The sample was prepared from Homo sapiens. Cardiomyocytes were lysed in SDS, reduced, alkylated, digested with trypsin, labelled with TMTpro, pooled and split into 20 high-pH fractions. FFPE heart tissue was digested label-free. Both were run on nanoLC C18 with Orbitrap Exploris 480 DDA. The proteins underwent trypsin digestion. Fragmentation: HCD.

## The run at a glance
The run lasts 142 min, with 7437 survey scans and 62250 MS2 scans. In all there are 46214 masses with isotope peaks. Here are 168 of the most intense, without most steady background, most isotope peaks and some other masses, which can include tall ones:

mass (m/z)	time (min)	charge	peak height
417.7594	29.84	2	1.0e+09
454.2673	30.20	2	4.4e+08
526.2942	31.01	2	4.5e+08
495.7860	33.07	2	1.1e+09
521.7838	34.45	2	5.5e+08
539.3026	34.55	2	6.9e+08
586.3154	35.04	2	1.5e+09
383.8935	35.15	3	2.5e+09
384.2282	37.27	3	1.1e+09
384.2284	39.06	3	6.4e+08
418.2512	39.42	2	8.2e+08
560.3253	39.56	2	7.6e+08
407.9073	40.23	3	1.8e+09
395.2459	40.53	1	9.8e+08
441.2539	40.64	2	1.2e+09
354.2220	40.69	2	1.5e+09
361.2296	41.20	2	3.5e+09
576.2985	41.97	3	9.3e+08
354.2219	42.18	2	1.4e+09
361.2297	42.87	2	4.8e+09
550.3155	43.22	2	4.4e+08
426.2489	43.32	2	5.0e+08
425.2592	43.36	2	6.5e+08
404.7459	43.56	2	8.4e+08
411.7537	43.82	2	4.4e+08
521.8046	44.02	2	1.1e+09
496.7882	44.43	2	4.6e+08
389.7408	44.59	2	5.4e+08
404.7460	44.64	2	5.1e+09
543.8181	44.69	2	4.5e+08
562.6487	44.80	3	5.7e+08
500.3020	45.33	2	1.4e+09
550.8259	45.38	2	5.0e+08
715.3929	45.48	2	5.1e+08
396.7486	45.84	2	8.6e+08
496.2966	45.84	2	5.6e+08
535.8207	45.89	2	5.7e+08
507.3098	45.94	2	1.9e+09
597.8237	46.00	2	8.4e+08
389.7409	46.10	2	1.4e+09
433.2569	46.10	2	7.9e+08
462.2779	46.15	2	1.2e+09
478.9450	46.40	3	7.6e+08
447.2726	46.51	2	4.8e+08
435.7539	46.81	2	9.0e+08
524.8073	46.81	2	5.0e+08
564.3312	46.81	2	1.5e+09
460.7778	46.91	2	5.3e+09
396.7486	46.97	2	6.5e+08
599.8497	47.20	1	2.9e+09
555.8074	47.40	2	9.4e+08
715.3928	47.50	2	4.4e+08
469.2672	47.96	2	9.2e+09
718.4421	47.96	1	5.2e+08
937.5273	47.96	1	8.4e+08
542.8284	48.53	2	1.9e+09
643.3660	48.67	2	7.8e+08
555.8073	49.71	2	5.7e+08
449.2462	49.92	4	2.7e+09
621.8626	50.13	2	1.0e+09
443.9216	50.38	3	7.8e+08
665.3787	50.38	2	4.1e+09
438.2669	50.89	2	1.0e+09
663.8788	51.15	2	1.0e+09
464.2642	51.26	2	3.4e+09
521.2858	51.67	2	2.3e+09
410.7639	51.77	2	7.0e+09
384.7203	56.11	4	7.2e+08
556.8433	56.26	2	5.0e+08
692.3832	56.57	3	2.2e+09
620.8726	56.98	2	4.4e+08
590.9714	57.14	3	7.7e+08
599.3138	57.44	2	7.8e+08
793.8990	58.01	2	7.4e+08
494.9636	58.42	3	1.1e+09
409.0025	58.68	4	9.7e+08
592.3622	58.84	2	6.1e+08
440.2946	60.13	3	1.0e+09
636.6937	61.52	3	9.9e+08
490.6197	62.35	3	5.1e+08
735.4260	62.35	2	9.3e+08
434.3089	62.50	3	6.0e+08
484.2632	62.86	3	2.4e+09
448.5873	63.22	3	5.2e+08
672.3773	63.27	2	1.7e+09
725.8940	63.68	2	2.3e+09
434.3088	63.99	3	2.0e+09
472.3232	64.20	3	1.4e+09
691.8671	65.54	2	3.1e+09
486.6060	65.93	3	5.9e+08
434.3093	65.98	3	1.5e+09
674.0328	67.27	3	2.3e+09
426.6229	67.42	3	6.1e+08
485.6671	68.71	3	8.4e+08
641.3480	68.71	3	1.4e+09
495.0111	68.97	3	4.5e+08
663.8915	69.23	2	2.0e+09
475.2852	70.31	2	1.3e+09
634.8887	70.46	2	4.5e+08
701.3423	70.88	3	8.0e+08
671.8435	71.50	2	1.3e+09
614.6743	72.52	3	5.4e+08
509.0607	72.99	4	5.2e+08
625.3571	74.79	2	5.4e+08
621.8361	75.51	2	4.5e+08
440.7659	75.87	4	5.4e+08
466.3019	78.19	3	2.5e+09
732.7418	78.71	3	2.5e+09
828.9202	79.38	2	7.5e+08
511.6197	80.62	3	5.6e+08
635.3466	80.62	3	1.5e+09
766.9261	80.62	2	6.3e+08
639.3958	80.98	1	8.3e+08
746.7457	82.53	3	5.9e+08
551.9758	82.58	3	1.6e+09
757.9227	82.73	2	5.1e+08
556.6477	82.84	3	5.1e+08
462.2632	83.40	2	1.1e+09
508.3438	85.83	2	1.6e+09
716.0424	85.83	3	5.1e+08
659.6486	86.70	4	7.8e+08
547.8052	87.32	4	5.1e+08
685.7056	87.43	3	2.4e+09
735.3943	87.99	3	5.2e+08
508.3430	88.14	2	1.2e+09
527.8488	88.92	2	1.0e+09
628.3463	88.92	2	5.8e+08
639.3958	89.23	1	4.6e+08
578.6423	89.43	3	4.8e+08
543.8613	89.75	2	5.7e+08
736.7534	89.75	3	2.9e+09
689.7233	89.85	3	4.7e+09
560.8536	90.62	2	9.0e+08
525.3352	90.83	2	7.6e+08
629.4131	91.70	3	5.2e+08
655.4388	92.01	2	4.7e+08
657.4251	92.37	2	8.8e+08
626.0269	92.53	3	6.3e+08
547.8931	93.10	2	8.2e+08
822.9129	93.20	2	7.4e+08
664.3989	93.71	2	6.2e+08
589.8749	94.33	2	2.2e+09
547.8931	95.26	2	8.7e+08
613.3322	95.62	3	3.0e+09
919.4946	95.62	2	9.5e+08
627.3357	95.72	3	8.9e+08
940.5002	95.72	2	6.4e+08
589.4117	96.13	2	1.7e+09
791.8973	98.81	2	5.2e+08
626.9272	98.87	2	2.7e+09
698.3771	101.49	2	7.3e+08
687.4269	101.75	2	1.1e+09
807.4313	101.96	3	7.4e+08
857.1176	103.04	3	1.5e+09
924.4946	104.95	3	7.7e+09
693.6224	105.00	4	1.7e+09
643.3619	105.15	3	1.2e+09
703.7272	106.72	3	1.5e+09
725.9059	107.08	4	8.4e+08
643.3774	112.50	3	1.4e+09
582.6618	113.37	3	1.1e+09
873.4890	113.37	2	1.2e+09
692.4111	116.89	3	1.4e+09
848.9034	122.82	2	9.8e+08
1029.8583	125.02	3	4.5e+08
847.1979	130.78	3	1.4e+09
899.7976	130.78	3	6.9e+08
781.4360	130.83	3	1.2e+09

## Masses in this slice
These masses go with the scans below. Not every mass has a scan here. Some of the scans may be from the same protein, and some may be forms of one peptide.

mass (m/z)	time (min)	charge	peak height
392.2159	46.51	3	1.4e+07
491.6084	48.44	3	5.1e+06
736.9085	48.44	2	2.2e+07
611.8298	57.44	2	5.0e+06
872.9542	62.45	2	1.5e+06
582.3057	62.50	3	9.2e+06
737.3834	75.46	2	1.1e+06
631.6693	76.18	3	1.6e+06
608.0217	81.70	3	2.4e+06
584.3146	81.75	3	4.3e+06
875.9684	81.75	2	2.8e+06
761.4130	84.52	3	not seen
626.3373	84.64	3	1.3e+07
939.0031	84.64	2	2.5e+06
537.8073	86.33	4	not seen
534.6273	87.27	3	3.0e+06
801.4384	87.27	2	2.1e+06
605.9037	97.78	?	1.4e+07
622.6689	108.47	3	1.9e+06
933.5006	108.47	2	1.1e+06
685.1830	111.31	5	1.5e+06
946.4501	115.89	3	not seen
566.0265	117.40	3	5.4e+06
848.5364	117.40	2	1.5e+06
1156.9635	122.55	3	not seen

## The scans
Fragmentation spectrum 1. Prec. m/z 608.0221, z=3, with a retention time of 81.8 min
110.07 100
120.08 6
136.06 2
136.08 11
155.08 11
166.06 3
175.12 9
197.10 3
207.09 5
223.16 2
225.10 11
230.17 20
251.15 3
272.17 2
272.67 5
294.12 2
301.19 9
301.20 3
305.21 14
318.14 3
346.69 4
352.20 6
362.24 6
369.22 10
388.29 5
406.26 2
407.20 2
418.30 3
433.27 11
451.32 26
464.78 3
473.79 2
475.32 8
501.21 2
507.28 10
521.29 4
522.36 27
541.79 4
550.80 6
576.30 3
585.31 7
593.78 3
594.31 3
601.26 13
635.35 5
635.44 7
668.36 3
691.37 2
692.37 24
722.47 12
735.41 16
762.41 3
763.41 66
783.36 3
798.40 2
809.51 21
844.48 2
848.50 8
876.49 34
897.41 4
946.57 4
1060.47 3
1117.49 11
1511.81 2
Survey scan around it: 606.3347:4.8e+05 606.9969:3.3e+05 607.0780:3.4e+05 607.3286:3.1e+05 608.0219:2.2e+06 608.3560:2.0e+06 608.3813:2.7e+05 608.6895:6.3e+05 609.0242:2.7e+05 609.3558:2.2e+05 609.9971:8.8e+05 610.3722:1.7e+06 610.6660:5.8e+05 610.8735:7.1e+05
Rank 1: (tmtpro)-GLC(cam)GAIHSSIAK(tmtpro) - 0.99
Annotated peaks: 110.07 = imm(H), 197.10 = internal HS-CO, 207.09 = internal HS-H2O, 223.16 = internal IH-CO, 225.10 = internal HS, 251.15 = internal IH, 305.21 = cleaved tag, 362.24 = b1, 451.32 = y1, 464.78 = y6-H2O++, 473.79 = y6++, 475.32 = b2, 507.28 = b7++, 522.36 = y2, 541.79 = b8-H2O++, 550.80 = b8++, 585.31 = b9-H2O++, 594.31 = b9++, 635.35 = b3, 635.44 = y3, 692.37 = b4, 722.47 = y4, 735.41 = a5, 763.41 = b5, 809.51 = y5, 848.50 = a6, 876.49 = b6, 946.57 = y6

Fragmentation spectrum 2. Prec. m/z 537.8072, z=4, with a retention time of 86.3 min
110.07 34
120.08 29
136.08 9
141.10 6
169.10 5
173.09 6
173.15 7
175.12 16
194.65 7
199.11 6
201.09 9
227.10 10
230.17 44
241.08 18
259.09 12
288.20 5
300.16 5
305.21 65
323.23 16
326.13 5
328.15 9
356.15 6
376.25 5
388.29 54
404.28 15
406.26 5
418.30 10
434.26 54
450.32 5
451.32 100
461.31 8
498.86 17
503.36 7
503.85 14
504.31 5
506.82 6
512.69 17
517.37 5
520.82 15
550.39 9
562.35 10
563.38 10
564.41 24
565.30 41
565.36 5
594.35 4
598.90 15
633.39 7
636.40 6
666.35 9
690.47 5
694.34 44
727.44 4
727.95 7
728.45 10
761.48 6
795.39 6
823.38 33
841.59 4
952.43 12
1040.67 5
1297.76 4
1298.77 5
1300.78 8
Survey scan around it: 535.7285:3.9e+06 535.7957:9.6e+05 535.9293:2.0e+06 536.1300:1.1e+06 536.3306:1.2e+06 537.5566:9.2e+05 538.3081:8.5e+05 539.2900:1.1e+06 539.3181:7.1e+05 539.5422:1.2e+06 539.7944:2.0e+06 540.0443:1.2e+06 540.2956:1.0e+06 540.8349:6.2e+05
Rank 1: (tmtpro)-EMEEEAEK(tmtpro)LK(tmtpro) - 0.99
Annotated peaks: 305.21 = cleaved tag, 406.26 = a1, 434.26 = b1, 451.32 = y1, 498.86 = y3++, 563.38 = y4++, 564.41 = y2, 565.30 = b2, 598.90 = y5++, 633.39 = internal AEK(tmtpro), 666.35 = a3, 694.34 = b3, 727.95 = y7++, 728.45 = y7++ 13C, 795.39 = a4, 823.38 = b4, 952.43 = b5

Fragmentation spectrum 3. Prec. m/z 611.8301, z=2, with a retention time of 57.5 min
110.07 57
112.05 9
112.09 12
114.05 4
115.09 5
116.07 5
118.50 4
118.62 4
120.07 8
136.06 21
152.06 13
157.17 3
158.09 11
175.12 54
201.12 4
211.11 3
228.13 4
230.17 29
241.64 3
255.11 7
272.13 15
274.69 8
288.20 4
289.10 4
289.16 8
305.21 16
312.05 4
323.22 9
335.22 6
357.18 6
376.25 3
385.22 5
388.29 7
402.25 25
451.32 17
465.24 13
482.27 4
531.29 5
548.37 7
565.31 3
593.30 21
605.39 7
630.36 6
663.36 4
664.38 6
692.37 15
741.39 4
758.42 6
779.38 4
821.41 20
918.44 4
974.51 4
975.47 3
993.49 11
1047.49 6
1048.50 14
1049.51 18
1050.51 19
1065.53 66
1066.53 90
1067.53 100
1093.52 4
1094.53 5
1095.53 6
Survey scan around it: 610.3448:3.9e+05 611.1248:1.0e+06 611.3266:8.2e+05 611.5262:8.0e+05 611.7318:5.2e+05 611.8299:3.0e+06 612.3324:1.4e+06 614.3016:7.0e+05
Rank 1: (tmtpro)-C(cam)QVELNR - 0.99
Annotated peaks: 112.09 = imm(R-NH3), 158.09 = y1-NH3, 175.12 = y1, 272.13 = y2-NH3, 289.16 = y2, 305.21 = cleaved tag, 357.18 = internal QVE, 385.22 = y3-NH3, 402.25 = y3, 465.24 = b1, 531.29 = y4, 565.31 = a2, 593.30 = b2, 630.36 = y5, 664.38 = a3, 692.37 = b3, 741.39 = y6-NH3, 758.42 = y6, 821.41 = b4

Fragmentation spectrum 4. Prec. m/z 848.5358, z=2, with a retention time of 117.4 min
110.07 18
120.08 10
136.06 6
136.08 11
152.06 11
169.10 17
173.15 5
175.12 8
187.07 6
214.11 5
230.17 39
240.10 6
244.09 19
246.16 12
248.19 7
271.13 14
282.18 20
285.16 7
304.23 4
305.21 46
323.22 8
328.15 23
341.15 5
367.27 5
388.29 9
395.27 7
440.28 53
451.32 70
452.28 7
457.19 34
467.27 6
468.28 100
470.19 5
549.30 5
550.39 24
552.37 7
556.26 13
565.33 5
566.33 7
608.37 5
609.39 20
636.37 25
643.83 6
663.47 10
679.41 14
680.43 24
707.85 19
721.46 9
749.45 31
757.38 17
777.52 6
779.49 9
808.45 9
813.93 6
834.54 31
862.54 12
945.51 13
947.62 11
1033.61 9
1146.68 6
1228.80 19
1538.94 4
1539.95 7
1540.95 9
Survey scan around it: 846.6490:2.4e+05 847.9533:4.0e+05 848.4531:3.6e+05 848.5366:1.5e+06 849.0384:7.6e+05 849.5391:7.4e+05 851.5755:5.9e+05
Rank 1: (tmtpro)-YPALIGNLVK(tmtpro) - 0.99
Annotated peaks: 136.08 = imm(Y), 169.10 = internal PA, 282.18 = internal PAL, 285.16 = internal IGN, 305.21 = cleaved tag, 395.27 = internal PALI, 440.28 = a1, 451.32 = y1, 452.28 = internal PALIG, 468.28 = b1, 550.39 = y2, 565.33 = b2, 566.33 = internal PALIGN, 608.37 = a3, 636.37 = b3, 663.47 = y3, 721.46 = a4, 749.45 = b4, 777.52 = y4, 834.54 = y5, 862.54 = b5, 947.62 = y6, 1033.61 = b7, 1146.68 = b8, 1228.80 = y9

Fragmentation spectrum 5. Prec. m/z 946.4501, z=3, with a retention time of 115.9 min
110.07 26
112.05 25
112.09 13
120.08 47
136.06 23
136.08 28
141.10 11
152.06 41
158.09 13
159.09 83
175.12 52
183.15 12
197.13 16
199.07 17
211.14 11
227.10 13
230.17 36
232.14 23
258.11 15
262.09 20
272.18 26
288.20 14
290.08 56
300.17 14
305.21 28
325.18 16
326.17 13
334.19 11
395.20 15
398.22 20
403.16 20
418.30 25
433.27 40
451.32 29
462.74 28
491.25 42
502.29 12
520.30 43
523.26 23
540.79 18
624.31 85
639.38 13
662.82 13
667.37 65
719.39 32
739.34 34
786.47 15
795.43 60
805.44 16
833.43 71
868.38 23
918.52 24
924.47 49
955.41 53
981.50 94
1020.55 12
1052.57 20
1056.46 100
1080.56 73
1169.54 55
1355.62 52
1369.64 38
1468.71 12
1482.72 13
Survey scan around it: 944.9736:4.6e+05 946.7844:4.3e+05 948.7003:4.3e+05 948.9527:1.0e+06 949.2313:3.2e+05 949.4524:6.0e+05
Rank 1: (tmtpro)-QSFQEGVC(cam)EIWLTSEDTGAYGR - 0.99
Annotated peaks: 112.09 = imm(R-NH3), 120.08 = imm(F), 136.08 = imm(Y), 158.09 = y1-NH3, 159.09 = imm(W), 175.12 = y1, 232.14 = y2, 258.11 = internal QE, 262.09 = internal C(cam)E-CO, 272.18 = internal IW-CO, 290.08 = internal C(cam)E, 300.17 = internal IW, 305.21 = cleaved tag, 395.20 = y3, 403.16 = internal C(cam)EI, 433.27 = b1, 502.29 = b2-H2O, 520.30 = b2, 523.26 = y5, 624.31 = y6, 639.38 = a3, 667.37 = b3, 739.34 = y7, 795.43 = b4, 868.38 = y8, 924.47 = b5, 955.41 = y9, 981.50 = b6, 1052.57 = a7, 1056.46 = y10, 1080.56 = b7, 1169.54 = y11, 1355.62 = y12, 1369.64 = b9, 1468.71 = y13, 1482.72 = b10

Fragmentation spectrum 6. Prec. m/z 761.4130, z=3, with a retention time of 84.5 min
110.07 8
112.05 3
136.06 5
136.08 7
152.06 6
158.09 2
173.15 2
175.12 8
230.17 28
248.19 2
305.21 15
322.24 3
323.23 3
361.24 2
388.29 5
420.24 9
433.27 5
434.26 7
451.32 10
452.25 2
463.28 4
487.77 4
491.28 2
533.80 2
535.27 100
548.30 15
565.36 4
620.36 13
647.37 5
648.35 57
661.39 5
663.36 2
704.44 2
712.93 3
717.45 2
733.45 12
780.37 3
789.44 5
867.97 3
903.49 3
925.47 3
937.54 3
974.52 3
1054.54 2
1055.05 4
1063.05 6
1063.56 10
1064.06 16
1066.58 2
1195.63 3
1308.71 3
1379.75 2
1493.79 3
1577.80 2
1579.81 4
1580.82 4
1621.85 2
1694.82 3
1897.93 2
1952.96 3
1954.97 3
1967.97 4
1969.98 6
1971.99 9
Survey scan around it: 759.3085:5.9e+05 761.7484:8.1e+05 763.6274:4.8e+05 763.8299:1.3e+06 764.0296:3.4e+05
Rank 1: (tmtpro)-QDLQNALEESERNK(tmtpro) - 0.99
Annotated peaks: 305.21 = cleaved tag, 361.24 = y3++, 433.27 = b1, 451.32 = y1, 533.80 = y6++, 548.30 = b2, 565.36 = y2, 661.39 = b3, 704.44 = y3-NH3, 789.44 = b4, 867.97 = y12++, 903.49 = b5, 937.54 = y5, 974.52 = b6, 1066.58 = y6, 1195.63 = y7, 1308.71 = y8, 1379.75 = y9, 1493.79 = y10, 1621.85 = y11

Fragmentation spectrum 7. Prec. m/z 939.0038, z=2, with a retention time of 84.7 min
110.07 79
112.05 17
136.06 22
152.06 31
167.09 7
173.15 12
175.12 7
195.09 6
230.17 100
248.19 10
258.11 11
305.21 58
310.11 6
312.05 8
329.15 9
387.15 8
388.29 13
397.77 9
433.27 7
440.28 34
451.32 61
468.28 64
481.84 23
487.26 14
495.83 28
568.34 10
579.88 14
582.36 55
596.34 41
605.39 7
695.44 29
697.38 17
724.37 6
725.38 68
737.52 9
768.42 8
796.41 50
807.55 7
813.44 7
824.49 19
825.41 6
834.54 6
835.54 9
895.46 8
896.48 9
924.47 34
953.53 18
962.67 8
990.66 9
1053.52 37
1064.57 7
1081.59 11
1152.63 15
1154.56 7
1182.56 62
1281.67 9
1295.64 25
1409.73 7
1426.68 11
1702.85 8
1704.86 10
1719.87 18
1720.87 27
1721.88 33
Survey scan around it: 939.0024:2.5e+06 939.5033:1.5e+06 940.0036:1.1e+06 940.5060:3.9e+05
Rank 1: (tmtpro)-YQEAQEEIMK(tmtpro) - 0.99
Annotated peaks: 258.11 = internal QE, 305.21 = cleaved tag, 329.15 = internal QEA, 387.15 = internal QEE, 440.28 = a1, 451.32 = y1, 468.28 = b1, 568.34 = a2, 582.36 = y2, 596.34 = b2, 695.44 = y3, 697.38 = a3, 725.38 = b3, 768.42 = a4, 796.41 = b4, 824.49 = y4, 896.48 = a5, 924.47 = b5, 953.53 = y5, 1053.52 = b6, 1064.57 = y6-NH3, 1081.59 = y6, 1152.63 = y7, 1154.56 = a7, 1182.56 = b7, 1281.67 = y8, 1295.64 = b8, 1409.73 = y9, 1426.68 = b9

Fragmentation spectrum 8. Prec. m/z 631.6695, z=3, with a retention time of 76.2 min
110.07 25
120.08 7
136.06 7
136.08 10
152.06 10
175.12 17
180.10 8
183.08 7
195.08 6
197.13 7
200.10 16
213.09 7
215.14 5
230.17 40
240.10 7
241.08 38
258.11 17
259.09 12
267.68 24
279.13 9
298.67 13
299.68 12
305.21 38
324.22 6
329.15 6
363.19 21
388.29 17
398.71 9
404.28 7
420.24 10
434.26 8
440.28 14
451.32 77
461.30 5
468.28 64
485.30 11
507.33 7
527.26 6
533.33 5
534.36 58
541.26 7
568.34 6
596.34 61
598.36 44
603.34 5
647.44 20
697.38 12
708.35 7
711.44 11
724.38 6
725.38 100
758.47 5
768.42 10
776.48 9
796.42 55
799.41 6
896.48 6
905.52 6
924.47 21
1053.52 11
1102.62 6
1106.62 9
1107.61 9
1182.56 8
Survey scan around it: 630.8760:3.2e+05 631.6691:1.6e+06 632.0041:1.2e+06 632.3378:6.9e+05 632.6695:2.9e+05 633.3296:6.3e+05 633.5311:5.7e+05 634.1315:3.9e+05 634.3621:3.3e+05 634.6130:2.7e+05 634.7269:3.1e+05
Relative to scan 7, the neutral mass is about 15.99 Da heavier. Recurring here: scan 7's b1, b2, b3, b4, b5, b6, b7 and y1. Moved by the same mass: scan 7's y2 to 598.36, y3 to 711.44.
Rank 1: (tmtpro)-YQEAQEEIM(ox)K(tmtpro) - 0.99
Annotated peaks: 136.08 = imm(Y), 200.10 = internal AQ, 240.10 = internal QE-H2O, 241.08 = internal EE-H2O, 258.11 = internal QE, 259.09 = internal EE, 267.68 = y2-CH4SO++, 299.68 = y2++, 305.21 = cleaved tag, 329.15 = internal QEA, 440.28 = a1, 451.32 = y1, 468.28 = b1, 534.36 = y2-CH4SO, 568.34 = a2, 596.34 = b2, 598.36 = y2, 647.44 = y3-CH4SO, 697.38 = a3, 708.35 = b3-NH3, 711.44 = y3, 725.38 = b3, 768.42 = a4, 776.48 = y4-CH4SO, 796.42 = b4, 896.48 = a5, 905.52 = y5-CH4SO, 924.47 = b5, 1053.52 = b6, 1182.56 = b7

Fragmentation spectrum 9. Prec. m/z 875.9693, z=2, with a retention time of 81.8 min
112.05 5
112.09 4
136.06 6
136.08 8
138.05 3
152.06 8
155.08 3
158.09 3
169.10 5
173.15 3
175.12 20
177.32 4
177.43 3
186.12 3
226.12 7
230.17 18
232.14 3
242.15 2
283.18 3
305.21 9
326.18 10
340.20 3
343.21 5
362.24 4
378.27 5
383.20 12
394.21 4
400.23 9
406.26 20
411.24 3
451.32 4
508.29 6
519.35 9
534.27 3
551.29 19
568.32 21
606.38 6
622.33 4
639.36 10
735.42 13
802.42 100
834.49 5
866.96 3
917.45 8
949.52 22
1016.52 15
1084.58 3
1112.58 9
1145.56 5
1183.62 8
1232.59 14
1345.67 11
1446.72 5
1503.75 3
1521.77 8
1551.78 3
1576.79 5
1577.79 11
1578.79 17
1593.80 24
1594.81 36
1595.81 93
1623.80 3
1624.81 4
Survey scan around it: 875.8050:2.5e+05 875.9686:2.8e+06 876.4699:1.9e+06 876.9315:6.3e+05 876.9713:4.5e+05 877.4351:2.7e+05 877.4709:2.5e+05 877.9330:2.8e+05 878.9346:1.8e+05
Rank 1: (tmtpro)-TLSEVDYAPAGPAR - 0.99
Annotated peaks: 112.09 = imm(R-NH3), 136.08 = imm(Y), 155.08 = internal GP, 158.09 = y1-NH3, 169.10 = internal AP, 175.12 = y1, 226.12 = internal PAG, 305.21 = cleaved tag, 326.18 = y3-NH3, 343.21 = y3, 378.27 = a1, 383.20 = y4-NH3, 394.21 = internal PAGPA, 400.23 = y4, 406.26 = b1, 519.35 = b2, 551.29 = y6-NH3, 568.32 = y6, 606.38 = b3, 622.33 = y7-NH3, 639.36 = y7, 735.42 = b4, 802.42 = y8, 834.49 = b5, 866.96 = prec-H2O++, 917.45 = y9, 949.52 = b6, 1016.52 = y10, 1084.58 = a7, 1112.58 = b7, 1145.56 = y11, 1183.62 = b8, 1232.59 = y12, 1345.67 = y13

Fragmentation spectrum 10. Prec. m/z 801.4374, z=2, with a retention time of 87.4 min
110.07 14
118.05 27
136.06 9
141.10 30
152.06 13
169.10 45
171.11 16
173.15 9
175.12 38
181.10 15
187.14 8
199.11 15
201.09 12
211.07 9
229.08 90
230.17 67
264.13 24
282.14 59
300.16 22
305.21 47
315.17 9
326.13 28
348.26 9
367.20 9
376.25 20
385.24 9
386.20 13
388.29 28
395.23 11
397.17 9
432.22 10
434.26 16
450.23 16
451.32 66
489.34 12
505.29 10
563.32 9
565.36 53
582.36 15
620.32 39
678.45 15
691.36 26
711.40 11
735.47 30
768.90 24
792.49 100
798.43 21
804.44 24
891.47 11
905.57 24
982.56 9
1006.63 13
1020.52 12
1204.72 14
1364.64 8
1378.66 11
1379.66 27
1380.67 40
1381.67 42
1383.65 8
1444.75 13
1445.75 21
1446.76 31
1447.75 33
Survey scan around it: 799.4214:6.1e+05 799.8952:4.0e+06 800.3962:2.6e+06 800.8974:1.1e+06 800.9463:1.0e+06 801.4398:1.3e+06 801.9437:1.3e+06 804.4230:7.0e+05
Rank 1: (tmtpro)-AEDALSEMK(tmtpro) - 0.99
Annotated peaks: 305.21 = cleaved tag, 348.26 = a1, 376.25 = b1, 451.32 = y1, 505.29 = b2, 582.36 = y2, 620.32 = b3, 691.36 = b4, 711.40 = y3, 798.43 = y4, 804.44 = b5, 891.47 = b6, 982.56 = y6, 1020.52 = b7

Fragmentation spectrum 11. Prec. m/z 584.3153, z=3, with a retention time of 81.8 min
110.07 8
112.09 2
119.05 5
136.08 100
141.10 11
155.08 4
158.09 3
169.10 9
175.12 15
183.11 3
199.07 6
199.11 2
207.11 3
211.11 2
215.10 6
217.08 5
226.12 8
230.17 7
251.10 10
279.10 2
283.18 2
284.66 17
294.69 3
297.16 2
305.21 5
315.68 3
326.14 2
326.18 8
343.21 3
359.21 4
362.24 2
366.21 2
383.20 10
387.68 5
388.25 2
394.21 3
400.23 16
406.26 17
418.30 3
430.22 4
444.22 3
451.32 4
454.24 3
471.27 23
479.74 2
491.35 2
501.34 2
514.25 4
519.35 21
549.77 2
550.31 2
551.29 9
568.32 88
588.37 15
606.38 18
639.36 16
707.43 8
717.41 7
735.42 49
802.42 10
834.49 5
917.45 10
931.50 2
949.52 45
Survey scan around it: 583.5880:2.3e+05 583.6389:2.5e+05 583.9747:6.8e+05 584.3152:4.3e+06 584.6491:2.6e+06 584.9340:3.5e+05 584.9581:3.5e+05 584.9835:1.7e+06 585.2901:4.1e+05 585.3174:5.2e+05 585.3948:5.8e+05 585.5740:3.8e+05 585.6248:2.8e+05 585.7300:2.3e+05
The same neutral mass as scan 9, in a different charge state and at about the same time. Shared peaks include that scan's b6, y1, y3, y4, y6, y7, y8 and y9.
Rank 1: (tmtpro)-TLSEVDYAPAGPAR - 0.99
Annotated peaks: 112.09 = imm(R-NH3), 136.08 = imm(Y), 141.10 = internal AP-CO, 155.08 = internal GP, 158.09 = y1-NH3, 169.10 = internal AP, 175.12 = y1, 199.07 = internal SE-H2O, 215.10 = internal VD, 217.08 = internal SE, 226.12 = internal PAG, 251.10 = internal DY-CO, 279.10 = internal DY, 284.66 = y6++, 297.16 = internal APAG, 305.21 = cleaved tag, 326.18 = y3-NH3, 343.21 = y3, 383.20 = y4-NH3, 394.21 = internal PAGPA, 400.23 = y4, 406.26 = b1, 454.24 = y5-NH3, 471.27 = y5, 491.35 = a2, 501.34 = b2-H2O, 519.35 = b2, 551.29 = y6-NH3, 568.32 = y6, 588.37 = b3-H2O, 606.38 = b3, 639.36 = y7, 707.43 = a4, 717.41 = b4-H2O, 735.42 = b4, 802.42 = y8, 834.49 = b5, 917.45 = y9, 931.50 = b6-H2O, 949.52 = b6

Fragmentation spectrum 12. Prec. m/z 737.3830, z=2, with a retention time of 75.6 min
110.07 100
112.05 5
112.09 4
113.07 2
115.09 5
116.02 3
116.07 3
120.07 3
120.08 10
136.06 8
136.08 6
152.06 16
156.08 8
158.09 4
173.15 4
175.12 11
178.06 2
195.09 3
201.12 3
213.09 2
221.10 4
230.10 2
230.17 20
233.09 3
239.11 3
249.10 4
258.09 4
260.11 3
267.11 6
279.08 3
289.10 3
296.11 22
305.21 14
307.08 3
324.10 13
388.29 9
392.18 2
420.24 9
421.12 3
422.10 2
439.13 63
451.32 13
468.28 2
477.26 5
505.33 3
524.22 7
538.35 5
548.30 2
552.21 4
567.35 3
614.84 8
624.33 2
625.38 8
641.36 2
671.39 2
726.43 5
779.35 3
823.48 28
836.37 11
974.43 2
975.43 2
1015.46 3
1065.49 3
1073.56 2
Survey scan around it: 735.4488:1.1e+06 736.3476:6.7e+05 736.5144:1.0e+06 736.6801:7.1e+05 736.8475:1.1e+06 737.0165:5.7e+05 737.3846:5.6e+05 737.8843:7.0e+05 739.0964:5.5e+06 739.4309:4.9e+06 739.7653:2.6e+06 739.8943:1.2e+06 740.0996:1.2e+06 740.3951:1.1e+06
Rank 1: C(cam)YDIVPTSSK(tmtpro) - 0.99
Annotated peaks: 136.08 = imm(Y), 296.11 = a2, 305.21 = cleaved tag, 324.10 = b2, 392.18 = internal YDI, 421.12 = b3-H2O, 439.13 = b3, 451.32 = y1, 524.22 = a4, 538.35 = y2, 552.21 = b4, 625.38 = y3, 726.43 = y4, 823.48 = y5

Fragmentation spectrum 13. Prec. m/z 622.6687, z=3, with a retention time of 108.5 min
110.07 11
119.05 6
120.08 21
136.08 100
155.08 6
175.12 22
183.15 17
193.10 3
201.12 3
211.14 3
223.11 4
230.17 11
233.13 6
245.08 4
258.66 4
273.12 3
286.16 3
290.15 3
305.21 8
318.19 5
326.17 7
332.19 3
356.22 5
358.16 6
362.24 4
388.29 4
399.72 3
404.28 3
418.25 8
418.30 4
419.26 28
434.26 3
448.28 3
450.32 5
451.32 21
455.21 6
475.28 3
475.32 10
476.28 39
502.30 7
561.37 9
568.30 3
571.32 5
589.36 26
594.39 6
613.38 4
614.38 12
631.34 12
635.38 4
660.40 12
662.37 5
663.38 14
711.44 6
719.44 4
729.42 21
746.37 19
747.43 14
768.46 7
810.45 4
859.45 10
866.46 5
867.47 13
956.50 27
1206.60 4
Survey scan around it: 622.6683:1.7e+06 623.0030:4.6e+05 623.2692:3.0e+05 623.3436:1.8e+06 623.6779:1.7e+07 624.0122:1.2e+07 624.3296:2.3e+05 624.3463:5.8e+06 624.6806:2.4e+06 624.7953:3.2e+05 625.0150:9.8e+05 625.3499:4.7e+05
Rank 1: (tmtpro)-GNLASYPIDELVDR - 0.99
Annotated peaks: 136.08 = imm(Y), 175.12 = y1, 183.15 = internal PI-CO, 211.14 = internal PI, 245.08 = internal DE, 273.12 = y2-NH3, 290.15 = y2, 305.21 = cleaved tag, 326.17 = internal PID, 358.16 = internal IDE, 362.24 = b1, 448.28 = a2, 455.21 = internal PIDE, 476.28 = b2, 502.30 = y4, 561.37 = a3, 568.30 = internal PIDEL, 589.36 = b3, 631.34 = y5, 660.40 = b4, 719.44 = a5, 729.42 = b5-H2O, 746.37 = y6, 747.43 = b5, 859.45 = y7, 956.50 = y8, 1206.60 = y10

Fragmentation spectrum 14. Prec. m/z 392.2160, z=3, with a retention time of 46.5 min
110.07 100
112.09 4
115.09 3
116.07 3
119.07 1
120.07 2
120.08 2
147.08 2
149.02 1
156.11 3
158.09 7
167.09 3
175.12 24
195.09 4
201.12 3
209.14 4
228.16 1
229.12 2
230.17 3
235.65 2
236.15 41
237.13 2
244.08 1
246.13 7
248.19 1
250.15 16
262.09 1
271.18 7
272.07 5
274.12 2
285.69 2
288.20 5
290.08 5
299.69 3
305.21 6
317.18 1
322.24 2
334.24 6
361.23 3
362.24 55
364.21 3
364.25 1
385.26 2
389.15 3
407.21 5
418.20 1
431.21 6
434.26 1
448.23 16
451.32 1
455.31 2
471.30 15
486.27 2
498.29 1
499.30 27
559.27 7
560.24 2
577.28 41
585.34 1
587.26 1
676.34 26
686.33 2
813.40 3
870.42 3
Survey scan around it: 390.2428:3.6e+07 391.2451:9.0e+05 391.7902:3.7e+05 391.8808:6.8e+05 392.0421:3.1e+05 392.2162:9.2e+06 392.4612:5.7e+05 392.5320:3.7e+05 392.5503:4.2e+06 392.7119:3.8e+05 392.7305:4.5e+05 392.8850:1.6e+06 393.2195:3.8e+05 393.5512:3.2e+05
Rank 1: (tmtpro)-GHVEC(cam)LR - 0.99
Annotated peaks: 110.07 = imm(H), 112.09 = imm(R-NH3), 158.09 = y1-NH3, 175.12 = y1, 201.12 = internal VE-CO, 209.14 = internal HV-CO, 229.12 = internal VE, 237.13 = internal HV, 246.13 = internal C(cam)L-CO, 250.15 = b2++, 262.09 = internal EC(cam)-CO, 271.18 = y2-NH3, 272.07 = internal EC(cam)-H2O, 274.12 = internal C(cam)L, 288.20 = y2, 290.08 = internal EC(cam), 299.69 = b3++, 305.21 = cleaved tag, 334.24 = a1, 362.24 = b1, 364.21 = b4++, 389.15 = internal VEC(cam), 407.21 = y6++, 431.21 = y3-NH3, 448.23 = y3, 471.30 = a2, 499.30 = b2, 559.27 = y4-H2O, 560.24 = y4-NH3, 577.28 = y4, 676.34 = y5, 813.40 = y6

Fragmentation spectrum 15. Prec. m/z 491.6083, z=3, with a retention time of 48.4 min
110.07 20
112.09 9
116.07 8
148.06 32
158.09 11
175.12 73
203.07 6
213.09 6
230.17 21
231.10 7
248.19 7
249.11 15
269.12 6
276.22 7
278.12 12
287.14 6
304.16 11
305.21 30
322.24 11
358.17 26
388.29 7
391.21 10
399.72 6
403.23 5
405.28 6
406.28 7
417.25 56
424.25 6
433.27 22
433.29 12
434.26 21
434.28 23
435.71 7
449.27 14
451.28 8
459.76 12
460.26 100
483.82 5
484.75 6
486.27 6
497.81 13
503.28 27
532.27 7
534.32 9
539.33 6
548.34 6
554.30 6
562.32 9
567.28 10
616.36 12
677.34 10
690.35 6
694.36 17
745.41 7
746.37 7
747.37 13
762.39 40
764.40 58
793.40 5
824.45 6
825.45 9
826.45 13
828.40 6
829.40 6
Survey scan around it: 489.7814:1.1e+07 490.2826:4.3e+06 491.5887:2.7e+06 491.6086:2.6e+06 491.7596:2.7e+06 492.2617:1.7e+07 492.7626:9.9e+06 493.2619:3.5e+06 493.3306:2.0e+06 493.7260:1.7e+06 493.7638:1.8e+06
Rank 1: (tmtpro)-QK(tmtpro)ETETE - 0.90
Annotated peaks: 148.06 = y1, 231.10 = y2-H2O, 249.11 = y2, 305.21 = cleaved tag, 405.28 = a1, 433.27 = b1, 433.29 = b2++, 497.81 = b3++, 539.33 = b4-H2O++, 548.34 = b4++

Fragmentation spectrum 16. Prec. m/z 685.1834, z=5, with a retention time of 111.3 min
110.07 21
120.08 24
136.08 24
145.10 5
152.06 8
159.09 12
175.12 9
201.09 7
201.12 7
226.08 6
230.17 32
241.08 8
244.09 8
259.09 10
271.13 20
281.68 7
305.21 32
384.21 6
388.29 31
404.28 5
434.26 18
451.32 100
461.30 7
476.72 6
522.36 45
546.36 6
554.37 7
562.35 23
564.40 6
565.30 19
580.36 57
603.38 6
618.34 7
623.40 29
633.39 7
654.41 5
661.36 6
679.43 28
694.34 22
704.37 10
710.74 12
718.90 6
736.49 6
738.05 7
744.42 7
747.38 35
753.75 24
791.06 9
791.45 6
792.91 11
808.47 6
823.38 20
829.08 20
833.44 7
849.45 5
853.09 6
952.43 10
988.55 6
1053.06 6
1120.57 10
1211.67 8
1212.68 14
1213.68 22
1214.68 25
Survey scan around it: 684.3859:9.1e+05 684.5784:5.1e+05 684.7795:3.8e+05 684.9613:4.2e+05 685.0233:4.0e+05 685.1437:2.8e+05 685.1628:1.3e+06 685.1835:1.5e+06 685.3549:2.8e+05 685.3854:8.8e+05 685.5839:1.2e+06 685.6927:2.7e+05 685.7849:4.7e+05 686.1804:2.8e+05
Compared with scan 2, this peptide measures about 1273.68 Da heavier. Recurring here: that scan's b1, b2, b3, b4, b5 and y1.
Rank 1: (tmtpro)-EMEEEAEK(tmtpro)LK(tmtpro)ELQNEVEK(tmtpro) - 0.99
Annotated peaks: 281.68 = y2-H2O++, 305.21 = cleaved tag, 434.26 = b1, 451.32 = y1, 562.35 = y2-H2O, 565.30 = b2, 580.36 = y2, 633.39 = internal AEK(tmtpro), 679.43 = y3, 694.34 = b3, 710.74 = b10+++, 753.75 = b11+++, 791.45 = b12+++, 792.91 = b8++, 808.47 = y4, 823.38 = b4, 849.45 = b9++, 952.43 = b5

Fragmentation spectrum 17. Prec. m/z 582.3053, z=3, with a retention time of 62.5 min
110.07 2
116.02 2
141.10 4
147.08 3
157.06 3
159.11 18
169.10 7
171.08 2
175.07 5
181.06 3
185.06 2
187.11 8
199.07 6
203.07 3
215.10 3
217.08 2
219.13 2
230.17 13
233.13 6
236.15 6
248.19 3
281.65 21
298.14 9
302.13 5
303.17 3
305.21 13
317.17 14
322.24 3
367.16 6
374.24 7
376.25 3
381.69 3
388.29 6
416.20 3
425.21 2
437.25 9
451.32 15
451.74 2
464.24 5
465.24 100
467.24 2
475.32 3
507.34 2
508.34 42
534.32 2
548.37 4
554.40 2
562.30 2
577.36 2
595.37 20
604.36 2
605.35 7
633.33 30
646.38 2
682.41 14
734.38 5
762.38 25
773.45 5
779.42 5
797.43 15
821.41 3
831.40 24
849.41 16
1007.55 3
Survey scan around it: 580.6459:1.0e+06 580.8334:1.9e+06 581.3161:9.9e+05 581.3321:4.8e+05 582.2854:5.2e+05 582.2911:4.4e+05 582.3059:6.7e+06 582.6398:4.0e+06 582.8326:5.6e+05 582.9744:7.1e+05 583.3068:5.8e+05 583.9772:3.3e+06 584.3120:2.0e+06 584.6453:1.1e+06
Rank 1: (tmtpro)-C(cam)PAESVDSSGK(tmtpro) - 0.99
Annotated peaks: 141.10 = internal PA-CO, 147.08 = internal SS-CO, 157.06 = internal SS-H2O, 159.11 = internal SV-CO, 169.10 = internal PA, 175.07 = internal SS, 185.06 = internal DS-H2O, 187.11 = internal SV, 199.07 = internal ES-H2O, 203.07 = internal DS, 215.10 = internal VD, 217.08 = internal ES, 298.14 = internal PAE, 302.13 = internal SVD, 305.21 = cleaved tag, 437.25 = a1, 451.32 = y1, 465.24 = b1, 508.34 = y2, 562.30 = b2, 577.36 = y3-H2O, 595.37 = y3, 633.33 = b3, 682.41 = y4, 734.38 = a4, 762.38 = b4, 779.42 = y5-H2O, 797.43 = y5, 821.41 = a5, 831.40 = b5-H2O, 849.41 = b5

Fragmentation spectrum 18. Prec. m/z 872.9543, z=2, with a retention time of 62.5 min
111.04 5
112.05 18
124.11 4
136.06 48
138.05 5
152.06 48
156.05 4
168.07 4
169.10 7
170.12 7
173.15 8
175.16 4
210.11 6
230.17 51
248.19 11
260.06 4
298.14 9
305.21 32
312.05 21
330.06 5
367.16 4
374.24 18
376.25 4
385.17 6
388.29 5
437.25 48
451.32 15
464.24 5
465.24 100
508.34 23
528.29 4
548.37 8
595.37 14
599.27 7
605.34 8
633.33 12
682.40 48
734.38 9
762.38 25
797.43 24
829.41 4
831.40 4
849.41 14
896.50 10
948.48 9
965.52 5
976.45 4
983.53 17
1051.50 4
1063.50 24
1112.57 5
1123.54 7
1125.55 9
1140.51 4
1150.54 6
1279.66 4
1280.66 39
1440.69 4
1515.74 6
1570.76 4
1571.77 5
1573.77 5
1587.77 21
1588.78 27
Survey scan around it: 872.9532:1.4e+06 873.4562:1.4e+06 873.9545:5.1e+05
Same neutral mass as scan 17, in a different charge state and at about the same time. Recurring here: that scan's b3, b4, b5, y1, y2, y3, y4 and y5.
Rank 1: (tmtpro)-C(cam)PAESVDSSGK(tmtpro) - 0.99
Annotated peaks: 169.10 = internal PA, 298.14 = internal PAE, 305.21 = cleaved tag, 385.17 = internal PAES, 437.25 = a1, 451.32 = y1, 465.24 = b1, 508.34 = y2, 595.37 = y3, 599.27 = internal PAESVD, 605.34 = a3, 633.33 = b3, 682.40 = y4, 734.38 = a4, 762.38 = b4, 797.43 = y5, 831.40 = b5-H2O, 849.41 = b5, 896.50 = y6, 948.48 = b6, 965.52 = y7-H2O, 983.53 = y7, 1063.50 = b7, 1112.57 = y8, 1150.54 = b8, 1280.66 = y10

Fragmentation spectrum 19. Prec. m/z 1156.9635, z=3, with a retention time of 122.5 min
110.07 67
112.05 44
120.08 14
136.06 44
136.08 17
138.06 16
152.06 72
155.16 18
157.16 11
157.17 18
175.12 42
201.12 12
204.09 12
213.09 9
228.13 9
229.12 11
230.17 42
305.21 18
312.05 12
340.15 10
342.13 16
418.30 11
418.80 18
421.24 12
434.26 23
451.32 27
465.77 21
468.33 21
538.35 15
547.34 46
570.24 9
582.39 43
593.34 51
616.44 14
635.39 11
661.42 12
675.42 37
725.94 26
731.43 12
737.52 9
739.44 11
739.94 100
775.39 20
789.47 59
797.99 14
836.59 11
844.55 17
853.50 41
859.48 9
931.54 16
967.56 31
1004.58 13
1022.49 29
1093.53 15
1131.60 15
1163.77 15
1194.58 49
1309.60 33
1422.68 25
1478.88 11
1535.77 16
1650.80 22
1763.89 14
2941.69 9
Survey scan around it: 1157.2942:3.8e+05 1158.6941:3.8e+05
Rank 1: (tmtpro)-K(tmtpro)VVLDGEEVQIDILDTAGQEDYAAIR - 0.99
Annotated peaks: 136.08 = imm(Y), 175.12 = y1, 201.12 = internal LD-CO, 228.13 = internal VQ, 229.12 = internal LD, 305.21 = cleaved tag, 418.80 = b2++, 468.33 = b3++, 582.39 = b5++, 593.34 = y5, 675.42 = b7++, 731.43 = b8-NH3++, 737.52 = b1, 739.94 = b8++, 789.47 = b9++, 836.59 = b2, 853.50 = b10++, 967.56 = b12++, 1022.49 = y9, 1093.53 = y10, 1163.77 = b5, 1194.58 = y11, 1309.60 = y12, 1422.68 = y13, 1478.88 = b8, 1535.77 = y14, 1650.80 = y15, 1763.89 = y16

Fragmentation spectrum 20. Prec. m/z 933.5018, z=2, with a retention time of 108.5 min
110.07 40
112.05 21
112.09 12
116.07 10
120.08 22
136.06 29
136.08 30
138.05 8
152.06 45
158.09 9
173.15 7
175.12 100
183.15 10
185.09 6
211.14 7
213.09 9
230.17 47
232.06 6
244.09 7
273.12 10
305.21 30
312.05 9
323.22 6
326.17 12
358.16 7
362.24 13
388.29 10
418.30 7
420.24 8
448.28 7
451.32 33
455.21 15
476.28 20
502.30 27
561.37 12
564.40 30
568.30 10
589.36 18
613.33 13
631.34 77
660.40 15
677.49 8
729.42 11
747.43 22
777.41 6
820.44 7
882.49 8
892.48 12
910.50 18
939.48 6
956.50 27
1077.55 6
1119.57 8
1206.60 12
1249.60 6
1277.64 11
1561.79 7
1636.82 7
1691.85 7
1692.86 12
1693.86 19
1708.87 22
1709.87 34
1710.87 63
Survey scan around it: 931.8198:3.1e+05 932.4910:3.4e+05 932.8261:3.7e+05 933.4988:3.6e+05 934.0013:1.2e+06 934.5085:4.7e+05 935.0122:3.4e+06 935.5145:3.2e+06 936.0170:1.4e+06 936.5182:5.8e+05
The same neutral mass as scan 13, at another charge and at about the same time. Shared peaks include that scan's b3, b4, b5, y1, y4, y5, y8 and y10.
Rank 1: (tmtpro)-GNLASYPIDELVDR - 0.99
Annotated peaks: 112.09 = imm(R-NH3), 136.08 = imm(Y), 158.09 = y1-NH3, 175.12 = y1, 183.15 = internal PI-CO, 211.14 = internal PI, 273.12 = y2-NH3, 305.21 = cleaved tag, 326.17 = internal PID, 358.16 = internal IDE, 362.24 = b1, 448.28 = a2, 455.21 = internal PIDE, 476.28 = b2, 502.30 = y4, 561.37 = a3, 568.30 = internal PIDEL, 589.36 = b3, 613.33 = y5-H2O, 631.34 = y5, 660.40 = b4, 729.42 = b5-H2O, 747.43 = b5, 882.49 = a6, 892.48 = b6-H2O, 910.50 = b6, 939.48 = y8-NH3, 956.50 = y8, 1119.57 = y9, 1206.60 = y10, 1277.64 = y11

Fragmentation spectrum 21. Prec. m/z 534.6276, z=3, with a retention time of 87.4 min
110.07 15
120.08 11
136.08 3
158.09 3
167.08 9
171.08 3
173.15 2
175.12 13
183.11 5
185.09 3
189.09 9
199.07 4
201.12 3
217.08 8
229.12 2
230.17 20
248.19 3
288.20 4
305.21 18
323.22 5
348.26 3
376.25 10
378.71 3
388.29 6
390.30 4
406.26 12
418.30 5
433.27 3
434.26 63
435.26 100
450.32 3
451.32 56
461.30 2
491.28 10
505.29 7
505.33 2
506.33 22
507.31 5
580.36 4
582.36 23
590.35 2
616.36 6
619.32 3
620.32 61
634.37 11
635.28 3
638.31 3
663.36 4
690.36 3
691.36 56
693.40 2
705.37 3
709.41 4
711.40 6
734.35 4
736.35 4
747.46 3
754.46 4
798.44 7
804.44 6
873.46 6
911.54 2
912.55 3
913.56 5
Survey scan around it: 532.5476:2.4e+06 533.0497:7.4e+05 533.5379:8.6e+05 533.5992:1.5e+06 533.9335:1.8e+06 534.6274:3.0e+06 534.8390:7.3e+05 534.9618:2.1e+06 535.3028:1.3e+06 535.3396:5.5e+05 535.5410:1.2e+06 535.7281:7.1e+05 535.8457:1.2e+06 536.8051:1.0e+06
The same neutral mass as scan 10, at another charge and at about the same time. Recurring here: scan 10's b2, b3, b4, b5, y1, y2, y3 and y4.
Rank 1: (tmtpro)-AEDALSEMK(tmtpro) - 0.99
Annotated peaks: 305.21 = cleaved tag, 348.26 = a1, 376.25 = b1, 451.32 = y1, 505.29 = b2, 582.36 = y2, 620.32 = b3, 663.36 = a4, 691.36 = b4, 693.40 = y3-H2O, 711.40 = y3, 798.44 = y4, 804.44 = b5, 873.46 = b6-H2O

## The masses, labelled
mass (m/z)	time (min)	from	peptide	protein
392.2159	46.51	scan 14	(tmtpro)-GHVEC(cam)LR	RAI14
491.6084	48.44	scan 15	(tmtpro)-QK(tmtpro)ETETE	PRKAG2
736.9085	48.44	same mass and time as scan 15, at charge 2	(tmtpro)-QK(tmtpro)ETETE	PRKAG2
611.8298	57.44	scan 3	(tmtpro)-C(cam)QVELNR	MRPL20
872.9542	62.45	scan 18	(tmtpro)-C(cam)PAESVDSSGK(tmtpro)	RAI14
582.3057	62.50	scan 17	(tmtpro)-C(cam)PAESVDSSGK(tmtpro)	RAI14
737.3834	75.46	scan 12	C(cam)YDIVPTSSK(tmtpro)	PRKAG2
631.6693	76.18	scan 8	(tmtpro)-YQEAQEEIM(ox)K(tmtpro)	RAI14
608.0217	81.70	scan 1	(tmtpro)-GLC(cam)GAIHSSIAK(tmtpro)	ATP5F1C
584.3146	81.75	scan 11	(tmtpro)-TLSEVDYAPAGPAR	INPPL1
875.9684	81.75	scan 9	(tmtpro)-TLSEVDYAPAGPAR	INPPL1
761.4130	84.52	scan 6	(tmtpro)-QDLQNALEESERNK(tmtpro)	RAI14
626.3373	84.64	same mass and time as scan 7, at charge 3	(tmtpro)-YQEAQEEIMK(tmtpro)	RAI14
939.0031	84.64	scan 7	(tmtpro)-YQEAQEEIMK(tmtpro)	RAI14
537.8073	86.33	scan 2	(tmtpro)-EMEEEAEK(tmtpro)LK(tmtpro)	PABPN1 (or a close relative)
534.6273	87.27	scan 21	(tmtpro)-AEDALSEMK(tmtpro)	RAI14
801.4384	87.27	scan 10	(tmtpro)-AEDALSEMK(tmtpro)	RAI14
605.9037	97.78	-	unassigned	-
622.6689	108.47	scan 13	(tmtpro)-GNLASYPIDELVDR	CDKAL1
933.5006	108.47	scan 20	(tmtpro)-GNLASYPIDELVDR	CDKAL1
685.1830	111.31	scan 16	(tmtpro)-EMEEEAEK(tmtpro)LK(tmtpro)ELQNEVEK(tmtpro)	PABPN1 (or a close relative)
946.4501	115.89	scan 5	(tmtpro)-QSFQEGVC(cam)EIWLTSEDTGAYGR	CDKAL1
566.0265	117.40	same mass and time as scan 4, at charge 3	(tmtpro)-YPALIGNLVK(tmtpro)	MRPL20
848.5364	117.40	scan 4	(tmtpro)-YPALIGNLVK(tmtpro)	MRPL20
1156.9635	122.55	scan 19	(tmtpro)-K(tmtpro)VVLDGEEVQIDILDTAGQEDYAAIR	RALA (or a close relative)

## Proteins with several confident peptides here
- Scans 2 and 16: 2 peptides of Polyadenylate-binding protein 2 (PABPN1, Q86U42). These scans cover residues 128-145 of its 306 residues. Each could also come from a close relative.
- Scans 3 and 4: 2 peptides of Large ribosomal subunit protein bL20m (MRPL20, Q9BYC9). These scans cover residues 83-99 of its 149 residues.
- Scans 5, 13 and 20: 2 peptides of Threonylcarbamoyladenosine tRNA methylthiotransferase (CDKAL1, Q5VV42). These scans cover residues 228-241 and 244-265 of its 579 residues.
- Scans 6, 7, 8, 10, 14, 17, 18 and 21: 5 peptides of Ankycorbin (RAI14, Q9P0K7). These scans cover residues 64-70, 110-120, 537-550, 601-610 and 695-703 of its 980 residues.
- Scans 12 and 15: 2 peptides of 5'-AMP-activated protein kinase subunit gamma-2 (PRKAG2, Q9UGJ0). These scans cover residues 270-279 and 563-569 of its 569 residues.